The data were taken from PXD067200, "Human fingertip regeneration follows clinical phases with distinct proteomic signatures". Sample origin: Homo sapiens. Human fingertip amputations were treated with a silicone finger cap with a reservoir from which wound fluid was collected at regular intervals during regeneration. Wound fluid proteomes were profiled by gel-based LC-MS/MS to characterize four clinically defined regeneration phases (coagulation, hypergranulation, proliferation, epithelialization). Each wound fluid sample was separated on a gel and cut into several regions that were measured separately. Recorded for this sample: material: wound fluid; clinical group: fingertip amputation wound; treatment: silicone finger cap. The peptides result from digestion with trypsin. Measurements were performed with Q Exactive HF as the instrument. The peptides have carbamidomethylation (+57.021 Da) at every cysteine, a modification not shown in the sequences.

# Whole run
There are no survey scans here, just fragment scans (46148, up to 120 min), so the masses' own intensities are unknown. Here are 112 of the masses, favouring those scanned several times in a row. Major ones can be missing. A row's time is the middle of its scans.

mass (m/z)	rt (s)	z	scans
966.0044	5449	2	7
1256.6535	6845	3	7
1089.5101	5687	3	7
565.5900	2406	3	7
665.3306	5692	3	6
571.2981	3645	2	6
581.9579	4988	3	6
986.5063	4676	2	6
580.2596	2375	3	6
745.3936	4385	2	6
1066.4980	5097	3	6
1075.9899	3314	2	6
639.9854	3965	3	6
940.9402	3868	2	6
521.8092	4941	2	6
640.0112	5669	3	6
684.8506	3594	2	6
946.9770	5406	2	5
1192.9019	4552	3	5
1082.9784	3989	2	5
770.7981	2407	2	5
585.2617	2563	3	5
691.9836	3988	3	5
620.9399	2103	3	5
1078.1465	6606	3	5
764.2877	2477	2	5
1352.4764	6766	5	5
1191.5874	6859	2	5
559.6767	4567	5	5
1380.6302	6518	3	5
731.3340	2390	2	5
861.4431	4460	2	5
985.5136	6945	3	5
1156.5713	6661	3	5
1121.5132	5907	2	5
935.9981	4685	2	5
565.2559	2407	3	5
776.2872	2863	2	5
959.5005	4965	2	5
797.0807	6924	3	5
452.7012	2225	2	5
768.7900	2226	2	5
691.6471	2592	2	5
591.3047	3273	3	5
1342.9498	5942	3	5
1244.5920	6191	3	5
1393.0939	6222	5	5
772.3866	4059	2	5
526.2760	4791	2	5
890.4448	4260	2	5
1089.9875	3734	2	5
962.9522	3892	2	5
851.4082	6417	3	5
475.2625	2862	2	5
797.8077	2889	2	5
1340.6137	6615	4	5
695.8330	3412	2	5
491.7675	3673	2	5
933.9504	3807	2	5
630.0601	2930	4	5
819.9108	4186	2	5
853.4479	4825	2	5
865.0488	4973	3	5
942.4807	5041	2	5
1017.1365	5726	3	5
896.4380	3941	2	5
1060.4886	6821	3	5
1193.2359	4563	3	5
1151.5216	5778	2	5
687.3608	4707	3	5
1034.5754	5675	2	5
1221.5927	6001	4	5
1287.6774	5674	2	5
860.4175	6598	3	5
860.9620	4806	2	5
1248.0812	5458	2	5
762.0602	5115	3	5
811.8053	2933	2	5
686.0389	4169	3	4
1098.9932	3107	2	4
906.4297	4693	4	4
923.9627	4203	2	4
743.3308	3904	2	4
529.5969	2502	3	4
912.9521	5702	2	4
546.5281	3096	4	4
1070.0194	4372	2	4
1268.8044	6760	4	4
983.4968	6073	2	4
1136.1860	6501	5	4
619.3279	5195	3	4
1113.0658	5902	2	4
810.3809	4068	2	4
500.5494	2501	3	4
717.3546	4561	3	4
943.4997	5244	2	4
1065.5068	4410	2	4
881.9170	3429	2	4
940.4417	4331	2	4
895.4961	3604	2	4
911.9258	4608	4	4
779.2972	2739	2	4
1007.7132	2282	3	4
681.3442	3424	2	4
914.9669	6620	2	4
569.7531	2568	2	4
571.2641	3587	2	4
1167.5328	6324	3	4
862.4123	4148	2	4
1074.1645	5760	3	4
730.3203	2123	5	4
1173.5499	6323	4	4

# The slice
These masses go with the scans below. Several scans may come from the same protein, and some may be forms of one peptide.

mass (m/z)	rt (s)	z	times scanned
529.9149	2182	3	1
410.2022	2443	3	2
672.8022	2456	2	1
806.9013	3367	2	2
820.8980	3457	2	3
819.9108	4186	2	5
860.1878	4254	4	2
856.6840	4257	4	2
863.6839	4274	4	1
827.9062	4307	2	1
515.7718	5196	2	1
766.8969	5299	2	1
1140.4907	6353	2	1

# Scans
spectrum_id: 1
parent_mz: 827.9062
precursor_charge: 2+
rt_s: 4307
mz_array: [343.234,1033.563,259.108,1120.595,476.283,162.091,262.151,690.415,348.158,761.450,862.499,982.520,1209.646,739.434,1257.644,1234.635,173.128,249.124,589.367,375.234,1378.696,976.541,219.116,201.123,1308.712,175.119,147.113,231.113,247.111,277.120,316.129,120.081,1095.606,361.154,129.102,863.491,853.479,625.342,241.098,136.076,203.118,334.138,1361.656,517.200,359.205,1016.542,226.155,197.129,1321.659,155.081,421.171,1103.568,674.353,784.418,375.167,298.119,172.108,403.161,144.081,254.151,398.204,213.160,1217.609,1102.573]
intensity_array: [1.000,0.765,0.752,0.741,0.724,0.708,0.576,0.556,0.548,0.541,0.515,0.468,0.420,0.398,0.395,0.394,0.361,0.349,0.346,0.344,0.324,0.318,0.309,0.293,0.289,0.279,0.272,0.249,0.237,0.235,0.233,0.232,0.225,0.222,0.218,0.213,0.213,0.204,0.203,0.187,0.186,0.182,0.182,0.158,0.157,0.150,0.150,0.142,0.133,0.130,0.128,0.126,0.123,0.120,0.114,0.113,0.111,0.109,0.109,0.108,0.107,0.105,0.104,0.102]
Proposed sequence: [+42.0106]-FSGSNSGNTATLTISR - 80%
Source protein: Immunoglobulin lambda variable 3-21 (IGLV3-21, P80748) (or a close relative), if the peptide is right
Annotation: {"120.08": "imm. F", "162.09": "a(1)", "173.13": "int(IS-28)", "175.12": "y(1)", "201.12": "int(IS)", "249.12": "a(2)", "259.11": "b(2)-18", "262.15": "y(2)", "277.12": "b(2)", "316.13": "b(3)-18", "334.14": "b(3)", "375.23": "y(3)", "403.16": "b(4)-18", "421.17": "b(4)", "476.28": "y(4)", "517.20": "b(5)-18", "589.37": "y(5)", "690.42": "y(6)", "761.45": "y(7)", "862.50": "y(8)", "976.54": "y(9)", "1016.54": "y(10)-17", "1033.56": "y(10)", "1103.57": "y(11)-17", "1120.60": "y(11)", "1217.61": "y(12)-17", "1234.64": "y(12)", "1321.66": "y(13)", "1361.66": "y(14)-17", "1378.70": "y(14)"}

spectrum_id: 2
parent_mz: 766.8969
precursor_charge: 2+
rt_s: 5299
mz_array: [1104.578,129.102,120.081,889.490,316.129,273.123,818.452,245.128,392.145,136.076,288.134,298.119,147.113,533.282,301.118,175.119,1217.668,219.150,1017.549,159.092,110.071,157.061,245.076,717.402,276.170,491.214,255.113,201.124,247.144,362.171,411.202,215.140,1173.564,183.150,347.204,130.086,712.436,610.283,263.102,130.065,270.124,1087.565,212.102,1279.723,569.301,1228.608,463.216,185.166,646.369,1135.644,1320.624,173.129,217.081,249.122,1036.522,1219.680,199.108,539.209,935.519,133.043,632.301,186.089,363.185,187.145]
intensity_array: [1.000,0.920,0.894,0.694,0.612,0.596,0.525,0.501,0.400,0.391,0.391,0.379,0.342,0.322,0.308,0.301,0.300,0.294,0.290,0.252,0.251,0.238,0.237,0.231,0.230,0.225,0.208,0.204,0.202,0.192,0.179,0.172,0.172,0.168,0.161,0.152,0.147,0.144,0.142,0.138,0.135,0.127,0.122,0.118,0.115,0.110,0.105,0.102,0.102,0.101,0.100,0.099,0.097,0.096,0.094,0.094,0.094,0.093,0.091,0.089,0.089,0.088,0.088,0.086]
Proposed sequence: EWISQATAIWTAR - 99%
Source protein: Carboxypeptidase A4 (CPA4, Q9UI42)
Annotation: {"159.09": "imm. W", "175.12": "y(1)", "288.13": "a(2)", "298.12": "b(2)-18", "316.13": "b(2)", "347.20": "y(3)", "411.20": "b(3)-18", "533.28": "y(4)", "646.37": "y(5)", "717.40": "y(6)", "818.45": "y(7)", "889.49": "y(8)", "1017.55": "y(9)", "1104.58": "y(10)", "1217.67": "y(11)"}

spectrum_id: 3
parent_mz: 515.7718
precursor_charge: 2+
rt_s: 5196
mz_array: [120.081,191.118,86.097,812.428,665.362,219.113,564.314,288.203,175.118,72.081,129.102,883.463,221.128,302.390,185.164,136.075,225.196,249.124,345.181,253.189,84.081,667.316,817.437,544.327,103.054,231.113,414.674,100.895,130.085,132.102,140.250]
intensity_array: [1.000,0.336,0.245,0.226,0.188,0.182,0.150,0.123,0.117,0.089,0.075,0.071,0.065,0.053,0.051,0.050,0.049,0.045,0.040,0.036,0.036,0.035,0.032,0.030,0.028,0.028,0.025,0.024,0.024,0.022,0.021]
Proposed sequence: FAFTFELR - 99%
Source protein: Carboxypeptidase A4 (CPA4, Q9UI42)
Annotation: {"86.10": "imm. L/I", "120.08": "imm. F", "175.12": "y(1)", "191.12": "a(2)", "219.11": "b(2)", "221.13": "int(FT-28)", "231.11": "int(FT-18)", "249.12": "int(FT)", "288.20": "y(2)", "564.31": "y(4)", "665.36": "y(5)", "812.43": "y(6)", "883.46": "y(7)"}

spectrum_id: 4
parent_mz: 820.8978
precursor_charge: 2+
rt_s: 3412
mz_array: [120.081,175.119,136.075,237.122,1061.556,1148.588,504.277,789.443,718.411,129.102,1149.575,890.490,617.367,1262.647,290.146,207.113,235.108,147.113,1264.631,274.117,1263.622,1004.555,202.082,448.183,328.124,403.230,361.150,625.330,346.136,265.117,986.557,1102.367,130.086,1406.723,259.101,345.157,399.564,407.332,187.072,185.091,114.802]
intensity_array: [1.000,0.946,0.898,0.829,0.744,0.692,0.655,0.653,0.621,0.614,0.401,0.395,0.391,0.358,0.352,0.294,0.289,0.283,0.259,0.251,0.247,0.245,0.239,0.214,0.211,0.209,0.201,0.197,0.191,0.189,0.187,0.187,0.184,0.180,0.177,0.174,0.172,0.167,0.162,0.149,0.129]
Proposed sequence: FSGSNSGNTATLTIS[+27.9949]R - 90%
Source protein: Immunoglobulin lambda variable 3-21 (IGLV3-21, P80748) (or a close relative)
Annotation: {"120.08": "imm. F", "175.12": "y(1)", "202.08": "int(SN)", "207.11": "a(2)", "235.11": "b(2)", "274.12": "b(3)-18", "290.15": "y(2)", "346.14": "int(SGSN)", "361.15": "b(4)-18", "403.23": "y(3)", "504.28": "y(4)", "617.37": "y(5)", "718.41": "y(6)", "789.44": "y(7)", "890.49": "y(8)", "1004.56": "y(9)", "1061.56": "y(10)", "1148.59": "y(11)", "1262.65": "y(12)"}

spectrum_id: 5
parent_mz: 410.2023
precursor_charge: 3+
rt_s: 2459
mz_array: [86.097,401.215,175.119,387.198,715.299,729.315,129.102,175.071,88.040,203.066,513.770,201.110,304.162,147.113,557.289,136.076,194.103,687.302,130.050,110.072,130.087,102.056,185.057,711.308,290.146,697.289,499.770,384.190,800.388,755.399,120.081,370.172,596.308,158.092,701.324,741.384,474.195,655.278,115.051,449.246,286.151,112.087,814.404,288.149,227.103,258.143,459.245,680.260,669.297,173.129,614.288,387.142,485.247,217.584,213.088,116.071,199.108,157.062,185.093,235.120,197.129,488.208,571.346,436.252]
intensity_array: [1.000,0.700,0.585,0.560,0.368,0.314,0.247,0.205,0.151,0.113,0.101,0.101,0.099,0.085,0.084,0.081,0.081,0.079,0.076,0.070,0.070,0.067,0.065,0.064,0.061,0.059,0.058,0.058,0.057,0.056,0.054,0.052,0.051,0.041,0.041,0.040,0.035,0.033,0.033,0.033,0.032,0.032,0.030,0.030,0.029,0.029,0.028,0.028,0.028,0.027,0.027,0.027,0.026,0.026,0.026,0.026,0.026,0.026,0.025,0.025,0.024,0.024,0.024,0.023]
Proposed sequence: DSDRPSGIPER - 99%
Source protein: Immunoglobulin lambda variable 3-21 (IGLV3-21, P80748)
Annotation: {"86.10": "imm. L/I", "88.04": "a(1)", "102.06": "imm. E", "112.09": "imm. R-17", "158.09": "y(1)-17", "175.07": "a(2)", "175.12": "y(1)", "185.06": "b(2)-18", "185.09": "int(PS)", "199.11": "int(PE-28)", "201.11": "y(3)(2+)", "203.07": "b(2)", "227.10": "int(PE)", "258.14": "int(SGI)", "286.15": "y(2)-18", "304.16": "y(2)", "384.19": "y(3)-17", "401.22": "y(3)", "474.20": "b(4)", "513.77": "y(9)(2+)", "557.29": "y(10)(2+)", "687.30": "a(7)", "697.29": "b(7)-18", "715.30": "b(7)", "755.40": "y(7)"}

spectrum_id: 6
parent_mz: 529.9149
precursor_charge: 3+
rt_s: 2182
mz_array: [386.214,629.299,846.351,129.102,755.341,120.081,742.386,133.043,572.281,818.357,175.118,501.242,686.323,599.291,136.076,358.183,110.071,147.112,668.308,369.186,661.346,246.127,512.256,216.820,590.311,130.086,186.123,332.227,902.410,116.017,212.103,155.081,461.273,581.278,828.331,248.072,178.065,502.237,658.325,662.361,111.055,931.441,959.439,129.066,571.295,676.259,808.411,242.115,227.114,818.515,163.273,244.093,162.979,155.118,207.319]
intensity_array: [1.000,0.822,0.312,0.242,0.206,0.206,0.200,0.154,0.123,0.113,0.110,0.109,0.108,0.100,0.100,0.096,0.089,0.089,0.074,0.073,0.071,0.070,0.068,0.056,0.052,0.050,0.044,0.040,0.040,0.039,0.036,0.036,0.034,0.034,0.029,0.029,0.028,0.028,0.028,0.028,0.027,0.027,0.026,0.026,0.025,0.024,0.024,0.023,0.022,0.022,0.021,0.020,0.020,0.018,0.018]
Proposed sequence: SRNPGSSCIGADPNR - 99%
Source protein: Carboxypeptidase A4 (CPA4, Q9UI42)
Annotation: {"129.07": "int(GA)", "133.04": "imm. C(cam)", "155.08": "int(PG)", "175.12": "y(1)", "212.10": "int(NP)", "227.11": "b(2)-17", "242.12": "y(4)-18(2+)", "244.09": "int(GAD)", "248.07": "int(SC)", "358.18": "b(3)", "369.19": "y(3)-17", "386.21": "y(3)", "501.24": "y(4)", "512.26": "b(5)", "571.30": "a(6)", "572.28": "y(5)", "581.28": "b(6)-18", "599.29": "b(6)", "629.30": "y(6)", "658.33": "a(7)", "668.31": "b(7)-18", "686.32": "b(7)", "742.39": "y(7)", "818.36": "a(8)", "828.33": "b(8)-18", "846.35": "b(8)", "902.41": "y(8)", "931.44": "a(9)", "959.44": "b(9)"}

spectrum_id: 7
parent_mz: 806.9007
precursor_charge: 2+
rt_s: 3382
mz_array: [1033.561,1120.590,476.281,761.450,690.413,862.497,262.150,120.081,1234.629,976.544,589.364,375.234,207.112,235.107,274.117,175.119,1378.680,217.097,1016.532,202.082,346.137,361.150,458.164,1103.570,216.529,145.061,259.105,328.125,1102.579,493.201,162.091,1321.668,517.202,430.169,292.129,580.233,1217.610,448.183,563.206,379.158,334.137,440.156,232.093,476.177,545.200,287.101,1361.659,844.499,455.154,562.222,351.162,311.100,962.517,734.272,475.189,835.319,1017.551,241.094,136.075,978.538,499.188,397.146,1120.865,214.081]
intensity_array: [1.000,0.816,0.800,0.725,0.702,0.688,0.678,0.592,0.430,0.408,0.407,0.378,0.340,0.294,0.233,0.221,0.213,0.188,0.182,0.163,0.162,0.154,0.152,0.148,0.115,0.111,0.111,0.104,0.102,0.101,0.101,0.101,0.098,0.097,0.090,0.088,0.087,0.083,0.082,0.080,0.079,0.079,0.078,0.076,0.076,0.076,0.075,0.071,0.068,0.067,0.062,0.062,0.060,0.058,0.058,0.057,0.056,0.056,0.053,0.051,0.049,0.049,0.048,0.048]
Against scan 4, the neutral mass is about 27.99 Da lighter. Shared peaks include scan 4's b(2) and y(1). Moved by the same mass: scan 4's y(2) to 262.15, y(3) to 375.23, y(4) to 476.28, y(5) to 589.36, y(6) to 690.41.
Proposed sequence: FSGSNSGNTATLTISR - 99%
Source protein: Immunoglobulin lambda variable 3-21 (IGLV3-21, P80748) (or a close relative)
Annotation: {"120.08": "imm. F", "145.06": "int(SG)", "175.12": "y(1)", "202.08": "int(SN)", "207.11": "a(2)", "214.08": "int(SGS-18)", "217.10": "b(2)-18", "232.09": "int(SGS)", "235.11": "b(2)", "241.09": "int(GSN-18)", "259.11": "int(GSN)", "262.15": "y(2)", "274.12": "b(3)-18", "292.13": "b(3)", "346.14": "int(SGSN)", "351.16": "a(4)", "361.15": "b(4)-18", "375.23": "y(3)", "379.16": "b(4)", "475.19": "b(5)-18", "476.18": "b(5)-17", "476.28": "y(4)", "493.20": "b(5)", "562.22": "b(6)-18", "563.21": "b(6)-17", "580.23": "b(6)", "589.36": "y(5)", "690.41": "y(6)", "734.27": "b(8)-17", "761.45": "y(7)", "835.32": "b(9)-17", "862.50": "y(8)", "976.54": "y(9)", "1016.53": "y(10)-17", "1033.56": "y(10)", "1102.58": "y(11)-18", "1103.57": "y(11)-17", "1120.59": "y(11)", "1217.61": "y(12)-17", "1234.63": "y(12)", "1321.67": "y(13)", "1361.66": "y(14)-17", "1378.68": "y(14)"}

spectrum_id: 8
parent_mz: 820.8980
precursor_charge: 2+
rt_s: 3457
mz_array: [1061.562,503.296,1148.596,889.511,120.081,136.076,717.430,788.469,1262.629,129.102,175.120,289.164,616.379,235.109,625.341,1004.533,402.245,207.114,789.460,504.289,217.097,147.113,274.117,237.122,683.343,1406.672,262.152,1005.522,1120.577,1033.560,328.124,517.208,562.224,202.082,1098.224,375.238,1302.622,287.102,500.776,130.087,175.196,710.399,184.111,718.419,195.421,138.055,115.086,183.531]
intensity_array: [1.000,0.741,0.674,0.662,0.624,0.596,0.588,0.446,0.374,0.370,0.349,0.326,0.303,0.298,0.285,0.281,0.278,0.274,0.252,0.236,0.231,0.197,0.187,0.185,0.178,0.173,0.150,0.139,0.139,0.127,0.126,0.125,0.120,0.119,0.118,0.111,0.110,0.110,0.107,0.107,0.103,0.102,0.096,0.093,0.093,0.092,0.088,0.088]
Same precursor as scan 4. A modification may sit on another residue here, which would move the fragments between the two sites. The peaks in common include scan 4's b(2), y(1), y(6), y(7), y(9), y(10), y(11) and y(12).
Proposed sequence: FSGSNSGNTATLT[+27.9949]ISR - 75%; or FSGSNSGNTAT[+27.9949]LTISR - 10%
The doubt is over which residue is modified.
Source protein: Immunoglobulin lambda variable 3-21 (IGLV3-21, P80748) (or a close relative)
Annotation (best match): {"120.08": "imm. F", "175.12": "y(1)", "202.08": "int(SN)", "207.11": "a(2)", "217.10": "b(2)-18", "235.11": "b(2)", "262.15": "y(2)", "274.12": "b(3)-18", "375.24": "y(3)", "562.22": "b(6)-18", "718.42": "y(6)", "789.46": "y(7)", "1004.53": "y(9)", "1061.56": "y(10)", "1148.60": "y(11)", "1262.63": "y(12)", "1406.67": "y(14)"}

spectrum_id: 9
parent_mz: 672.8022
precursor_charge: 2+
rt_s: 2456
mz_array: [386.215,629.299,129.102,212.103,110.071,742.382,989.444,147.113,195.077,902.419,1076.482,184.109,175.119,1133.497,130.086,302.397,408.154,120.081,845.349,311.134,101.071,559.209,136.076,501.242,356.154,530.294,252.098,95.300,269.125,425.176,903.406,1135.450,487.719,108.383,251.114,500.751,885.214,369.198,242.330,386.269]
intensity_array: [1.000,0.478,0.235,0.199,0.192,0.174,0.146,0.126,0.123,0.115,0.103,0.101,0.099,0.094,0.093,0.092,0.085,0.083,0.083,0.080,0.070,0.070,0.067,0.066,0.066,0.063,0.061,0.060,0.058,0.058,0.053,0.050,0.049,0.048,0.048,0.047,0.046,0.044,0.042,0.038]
Compared with scan 6, this peptide measures about 243.13 Da lighter. The peaks in common include that scan's y(1), y(3), y(4), y(6), y(7) and y(8). Shifted by that mass: scan 6's b(5) to 269.13 (b(3) here), b(6) to 356.15 (b(4) here).
Proposed sequence: NPGSSCIGADPNR - 99%
Source protein: Carboxypeptidase A4 (CPA4, Q9UI42)
Annotation: {"175.12": "y(1)", "184.11": "a(2)", "195.08": "b(2)-17", "212.10": "b(2)", "251.11": "b(3)-18", "252.10": "b(3)-17", "269.13": "b(3)", "356.15": "b(4)", "386.22": "y(3)", "425.18": "b(5)-18", "501.24": "y(4)", "629.30": "y(6)", "742.38": "y(7)", "902.42": "y(8)", "989.44": "y(9)", "1076.48": "y(10)", "1133.50": "y(11)"}

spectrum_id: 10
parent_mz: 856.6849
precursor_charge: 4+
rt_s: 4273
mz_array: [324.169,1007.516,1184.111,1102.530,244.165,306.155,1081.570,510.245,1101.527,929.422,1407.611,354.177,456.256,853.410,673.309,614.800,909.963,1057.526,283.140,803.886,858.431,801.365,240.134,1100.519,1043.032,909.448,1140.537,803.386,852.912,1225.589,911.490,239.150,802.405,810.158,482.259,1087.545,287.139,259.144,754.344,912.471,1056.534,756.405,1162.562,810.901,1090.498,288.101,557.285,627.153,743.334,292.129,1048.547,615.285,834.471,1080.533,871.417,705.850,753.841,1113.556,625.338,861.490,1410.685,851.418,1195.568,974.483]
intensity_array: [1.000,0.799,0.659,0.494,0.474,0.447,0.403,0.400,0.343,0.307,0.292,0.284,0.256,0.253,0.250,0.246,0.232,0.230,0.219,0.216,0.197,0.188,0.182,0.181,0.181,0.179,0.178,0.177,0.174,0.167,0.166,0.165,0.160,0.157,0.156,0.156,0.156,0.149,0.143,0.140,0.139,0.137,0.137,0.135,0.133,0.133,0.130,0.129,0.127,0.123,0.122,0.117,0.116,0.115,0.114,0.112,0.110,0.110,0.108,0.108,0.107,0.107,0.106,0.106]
Proposed sequence: SVHWYQQKPGQAPVLVVYDDSDRPSGIPER - 99%
Source protein: Immunoglobulin lambda variable 3-21 (IGLV3-21, P80748)
Annotation: {"283.14": "int(PGQ)", "287.14": "y(2)-17", "292.13": "int(YQ)", "306.16": "b(3)-18", "324.17": "b(3)", "354.18": "int(PGQA)", "456.26": "y(8)(2+)", "510.25": "b(4)", "557.29": "y(10)(2+)", "614.80": "y(11)(2+)", "673.31": "b(5)", "705.85": "b(12)(2+)", "753.84": "y(13)(2+)", "754.34": "y(13)(2+)+i", "801.37": "b(6)", "803.39": "y(14)(2+)", "803.89": "y(14)(2+)+i", "810.16": "y(28)(4+)", "852.91": "y(15)(2+)", "853.41": "y(15)(2+)+i", "909.45": "y(16)(2+)", "911.49": "y(8)", "929.42": "b(7)", "1007.52": "y(18)(2+)", "1043.03": "y(19)(2+)", "1057.53": "b(8)", "1113.56": "y(10)", "1184.11": "y(22)(2+)", "1410.69": "b(12)"}

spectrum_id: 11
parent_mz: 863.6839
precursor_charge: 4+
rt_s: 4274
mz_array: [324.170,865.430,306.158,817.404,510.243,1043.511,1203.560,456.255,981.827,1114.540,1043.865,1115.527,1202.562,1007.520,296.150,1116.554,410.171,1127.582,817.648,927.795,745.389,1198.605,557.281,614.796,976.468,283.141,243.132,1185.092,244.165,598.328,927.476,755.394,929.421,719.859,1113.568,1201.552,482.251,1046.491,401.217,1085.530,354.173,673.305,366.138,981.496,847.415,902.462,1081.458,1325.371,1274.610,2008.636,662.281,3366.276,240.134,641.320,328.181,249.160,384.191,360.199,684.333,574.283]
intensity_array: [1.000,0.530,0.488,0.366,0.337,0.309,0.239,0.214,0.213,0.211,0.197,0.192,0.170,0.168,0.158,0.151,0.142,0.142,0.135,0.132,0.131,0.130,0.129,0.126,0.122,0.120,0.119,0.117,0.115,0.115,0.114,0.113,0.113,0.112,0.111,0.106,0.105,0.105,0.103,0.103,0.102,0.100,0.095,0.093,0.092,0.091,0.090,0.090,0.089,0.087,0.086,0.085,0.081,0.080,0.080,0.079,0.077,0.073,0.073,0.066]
Proposed sequence: SVHWYQQK[+27.9949]PGQAPVLVVYDDSDRPSGIPER - 35%
Source protein: Immunoglobulin lambda variable 3-21 (IGLV3-21, P80748), if the peptide is right
Annotation: {"283.14": "int(PGQ)", "306.16": "b(3)-18", "324.17": "b(3)", "384.19": "y(3)-17", "401.22": "y(3)", "456.26": "y(8)(2+)", "482.25": "a(4)", "510.24": "b(4)", "557.28": "y(10)(2+)", "614.80": "y(11)(2+)", "641.32": "y(6)-17", "673.31": "b(5)", "684.33": "b(11)(2+)", "719.86": "b(12)(2+)", "755.39": "y(7)", "865.43": "b(15)-18(2+)", "929.42": "b(7)", "981.50": "y(26)(3+)", "981.83": "y(26)(3+)+i", "1007.52": "y(18)(2+)", "1043.51": "y(27)(3+)", "1085.53": "b(8)", "1113.57": "y(10)"}

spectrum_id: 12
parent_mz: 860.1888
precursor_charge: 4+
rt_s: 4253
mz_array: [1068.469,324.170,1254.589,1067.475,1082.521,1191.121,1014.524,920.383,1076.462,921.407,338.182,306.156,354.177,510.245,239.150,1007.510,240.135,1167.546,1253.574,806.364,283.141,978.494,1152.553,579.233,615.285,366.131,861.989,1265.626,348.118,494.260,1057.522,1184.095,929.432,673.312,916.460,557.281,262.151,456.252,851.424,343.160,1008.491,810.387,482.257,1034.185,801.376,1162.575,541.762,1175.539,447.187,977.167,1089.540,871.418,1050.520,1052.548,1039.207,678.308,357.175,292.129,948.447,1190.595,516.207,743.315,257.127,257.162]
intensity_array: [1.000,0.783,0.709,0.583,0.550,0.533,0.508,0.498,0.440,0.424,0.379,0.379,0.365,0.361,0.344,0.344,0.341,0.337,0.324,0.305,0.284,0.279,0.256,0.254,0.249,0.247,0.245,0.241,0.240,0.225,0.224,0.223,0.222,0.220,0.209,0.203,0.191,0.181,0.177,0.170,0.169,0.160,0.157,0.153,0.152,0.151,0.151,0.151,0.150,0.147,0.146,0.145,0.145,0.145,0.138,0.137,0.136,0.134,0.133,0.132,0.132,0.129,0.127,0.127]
Proposed sequence: no peptide assigned

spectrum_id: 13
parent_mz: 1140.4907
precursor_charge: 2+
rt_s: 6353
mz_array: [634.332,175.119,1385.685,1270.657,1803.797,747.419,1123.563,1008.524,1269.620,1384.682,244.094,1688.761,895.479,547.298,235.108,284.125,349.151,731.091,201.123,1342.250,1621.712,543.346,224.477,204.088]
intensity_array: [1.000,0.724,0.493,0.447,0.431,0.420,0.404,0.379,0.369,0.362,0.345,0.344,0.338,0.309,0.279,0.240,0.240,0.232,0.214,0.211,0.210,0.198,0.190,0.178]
Proposed sequence: YANEDGDMDFNNFISCLVR - 99%
Source protein: Calpain small subunit 2 (CAPNS2, Q96L46)
Annotation: {"175.12": "y(1)", "201.12": "int(IS)", "235.11": "b(2)", "244.09": "int(NE)", "349.15": "b(3)", "547.30": "y(4)", "634.33": "y(5)", "747.42": "y(6)", "1008.52": "y(8)", "1269.62": "y(10)", "1384.68": "y(11)", "1385.69": "y(11)+i"}

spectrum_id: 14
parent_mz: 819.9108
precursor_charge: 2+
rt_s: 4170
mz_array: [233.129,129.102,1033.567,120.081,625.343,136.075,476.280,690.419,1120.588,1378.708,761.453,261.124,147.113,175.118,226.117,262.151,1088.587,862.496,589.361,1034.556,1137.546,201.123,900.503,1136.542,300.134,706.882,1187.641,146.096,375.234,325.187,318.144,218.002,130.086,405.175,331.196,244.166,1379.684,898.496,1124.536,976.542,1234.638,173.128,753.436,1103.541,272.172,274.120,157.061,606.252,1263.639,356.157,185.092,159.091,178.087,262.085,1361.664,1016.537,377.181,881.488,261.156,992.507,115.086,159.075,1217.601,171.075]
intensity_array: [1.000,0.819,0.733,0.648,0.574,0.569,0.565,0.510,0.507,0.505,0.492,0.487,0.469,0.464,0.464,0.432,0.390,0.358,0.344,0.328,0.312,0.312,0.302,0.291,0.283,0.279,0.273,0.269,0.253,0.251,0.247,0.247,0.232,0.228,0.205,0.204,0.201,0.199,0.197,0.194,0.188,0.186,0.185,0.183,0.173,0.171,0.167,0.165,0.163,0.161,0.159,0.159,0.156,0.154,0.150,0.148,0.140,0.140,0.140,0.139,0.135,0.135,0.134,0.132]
Relative to scan 7, this peptide measures about 26.02 Da heavier. Shared peaks include that scan's y(6), y(7), y(8), y(9), y(10), y(11), y(12) and y(14). Shifted by that mass: that scan's b(2) to 261.12, b(3) to 318.14, b(4) to 405.18, b(6) to 606.25.
Proposed sequence: [+26.0157]-FSGSNSGNTATLTISR - 80%
Source protein: Immunoglobulin lambda variable 3-21 (IGLV3-21, P80748) (or a close relative), if the peptide is right
Annotation: {"120.08": "imm. F", "146.10": "a(1)", "173.13": "int(IS-28)", "175.12": "y(1)", "201.12": "int(IS)", "233.13": "a(2)", "261.12": "b(2)", "262.15": "y(2)", "300.13": "b(3)-18", "318.14": "b(3)", "375.23": "y(3)", "377.18": "a(4)", "405.18": "b(4)", "476.28": "y(4)", "589.36": "y(5)", "606.25": "b(6)", "690.42": "y(6)", "761.45": "y(7)", "862.50": "y(8)", "976.54": "y(9)", "1016.54": "y(10)-17", "1033.57": "y(10)", "1120.59": "y(11)", "1217.60": "y(12)-17", "1234.64": "y(12)", "1361.66": "y(14)-17", "1378.71": "y(14)"}

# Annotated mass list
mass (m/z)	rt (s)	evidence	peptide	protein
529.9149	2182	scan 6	SRNPGSSCIGADPNR	CPA4
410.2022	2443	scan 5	DSDRPSGIPER	IGLV3-21
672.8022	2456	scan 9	NPGSSCIGADPNR	CPA4
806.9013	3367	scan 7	FSGSNSGNTATLTISR	IGLV3-21 (or a close relative)
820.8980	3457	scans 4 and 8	FSGSNSGNTATLTIS[+27.9949]R	IGLV3-21 (or a close relative)
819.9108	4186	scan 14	[+26.0157]-FSGSNSGNTATLTISR (uncertain)	IGLV3-21 (or a close relative), if the peptide is right
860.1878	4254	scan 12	unassigned	-
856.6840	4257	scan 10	SVHWYQQKPGQAPVLVVYDDSDRPSGIPER	IGLV3-21
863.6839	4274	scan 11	SVHWYQQK[+27.9949]PGQAPVLVVYDDSDRPSGIPER (only a guess)	IGLV3-21, if the peptide is right
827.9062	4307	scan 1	[+42.0106]-FSGSNSGNTATLTISR (uncertain)	IGLV3-21 (or a close relative), if the peptide is right
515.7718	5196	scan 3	FAFTFELR	CPA4
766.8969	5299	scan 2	EWISQATAIWTAR	CPA4
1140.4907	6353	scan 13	YANEDGDMDFNNFISCLVR	CAPNS2

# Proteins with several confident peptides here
- Scans 2, 3, 6 and 9: 4 peptides of Carboxypeptidase A4 (CPA4, Q9UI42). These scans cover residues 184-196, 243-257 and 377-384 of its 421 residues.
- Scans 4, 5, 7, 8 and 10: 3 peptides of Immunoglobulin lambda variable 3-21 (IGLV3-21, P80748). These scans cover residues 50-95 of its 117 residues. 1 of the peptides could also come from a close relative. Scans 1, 11 and 14 may belong here too.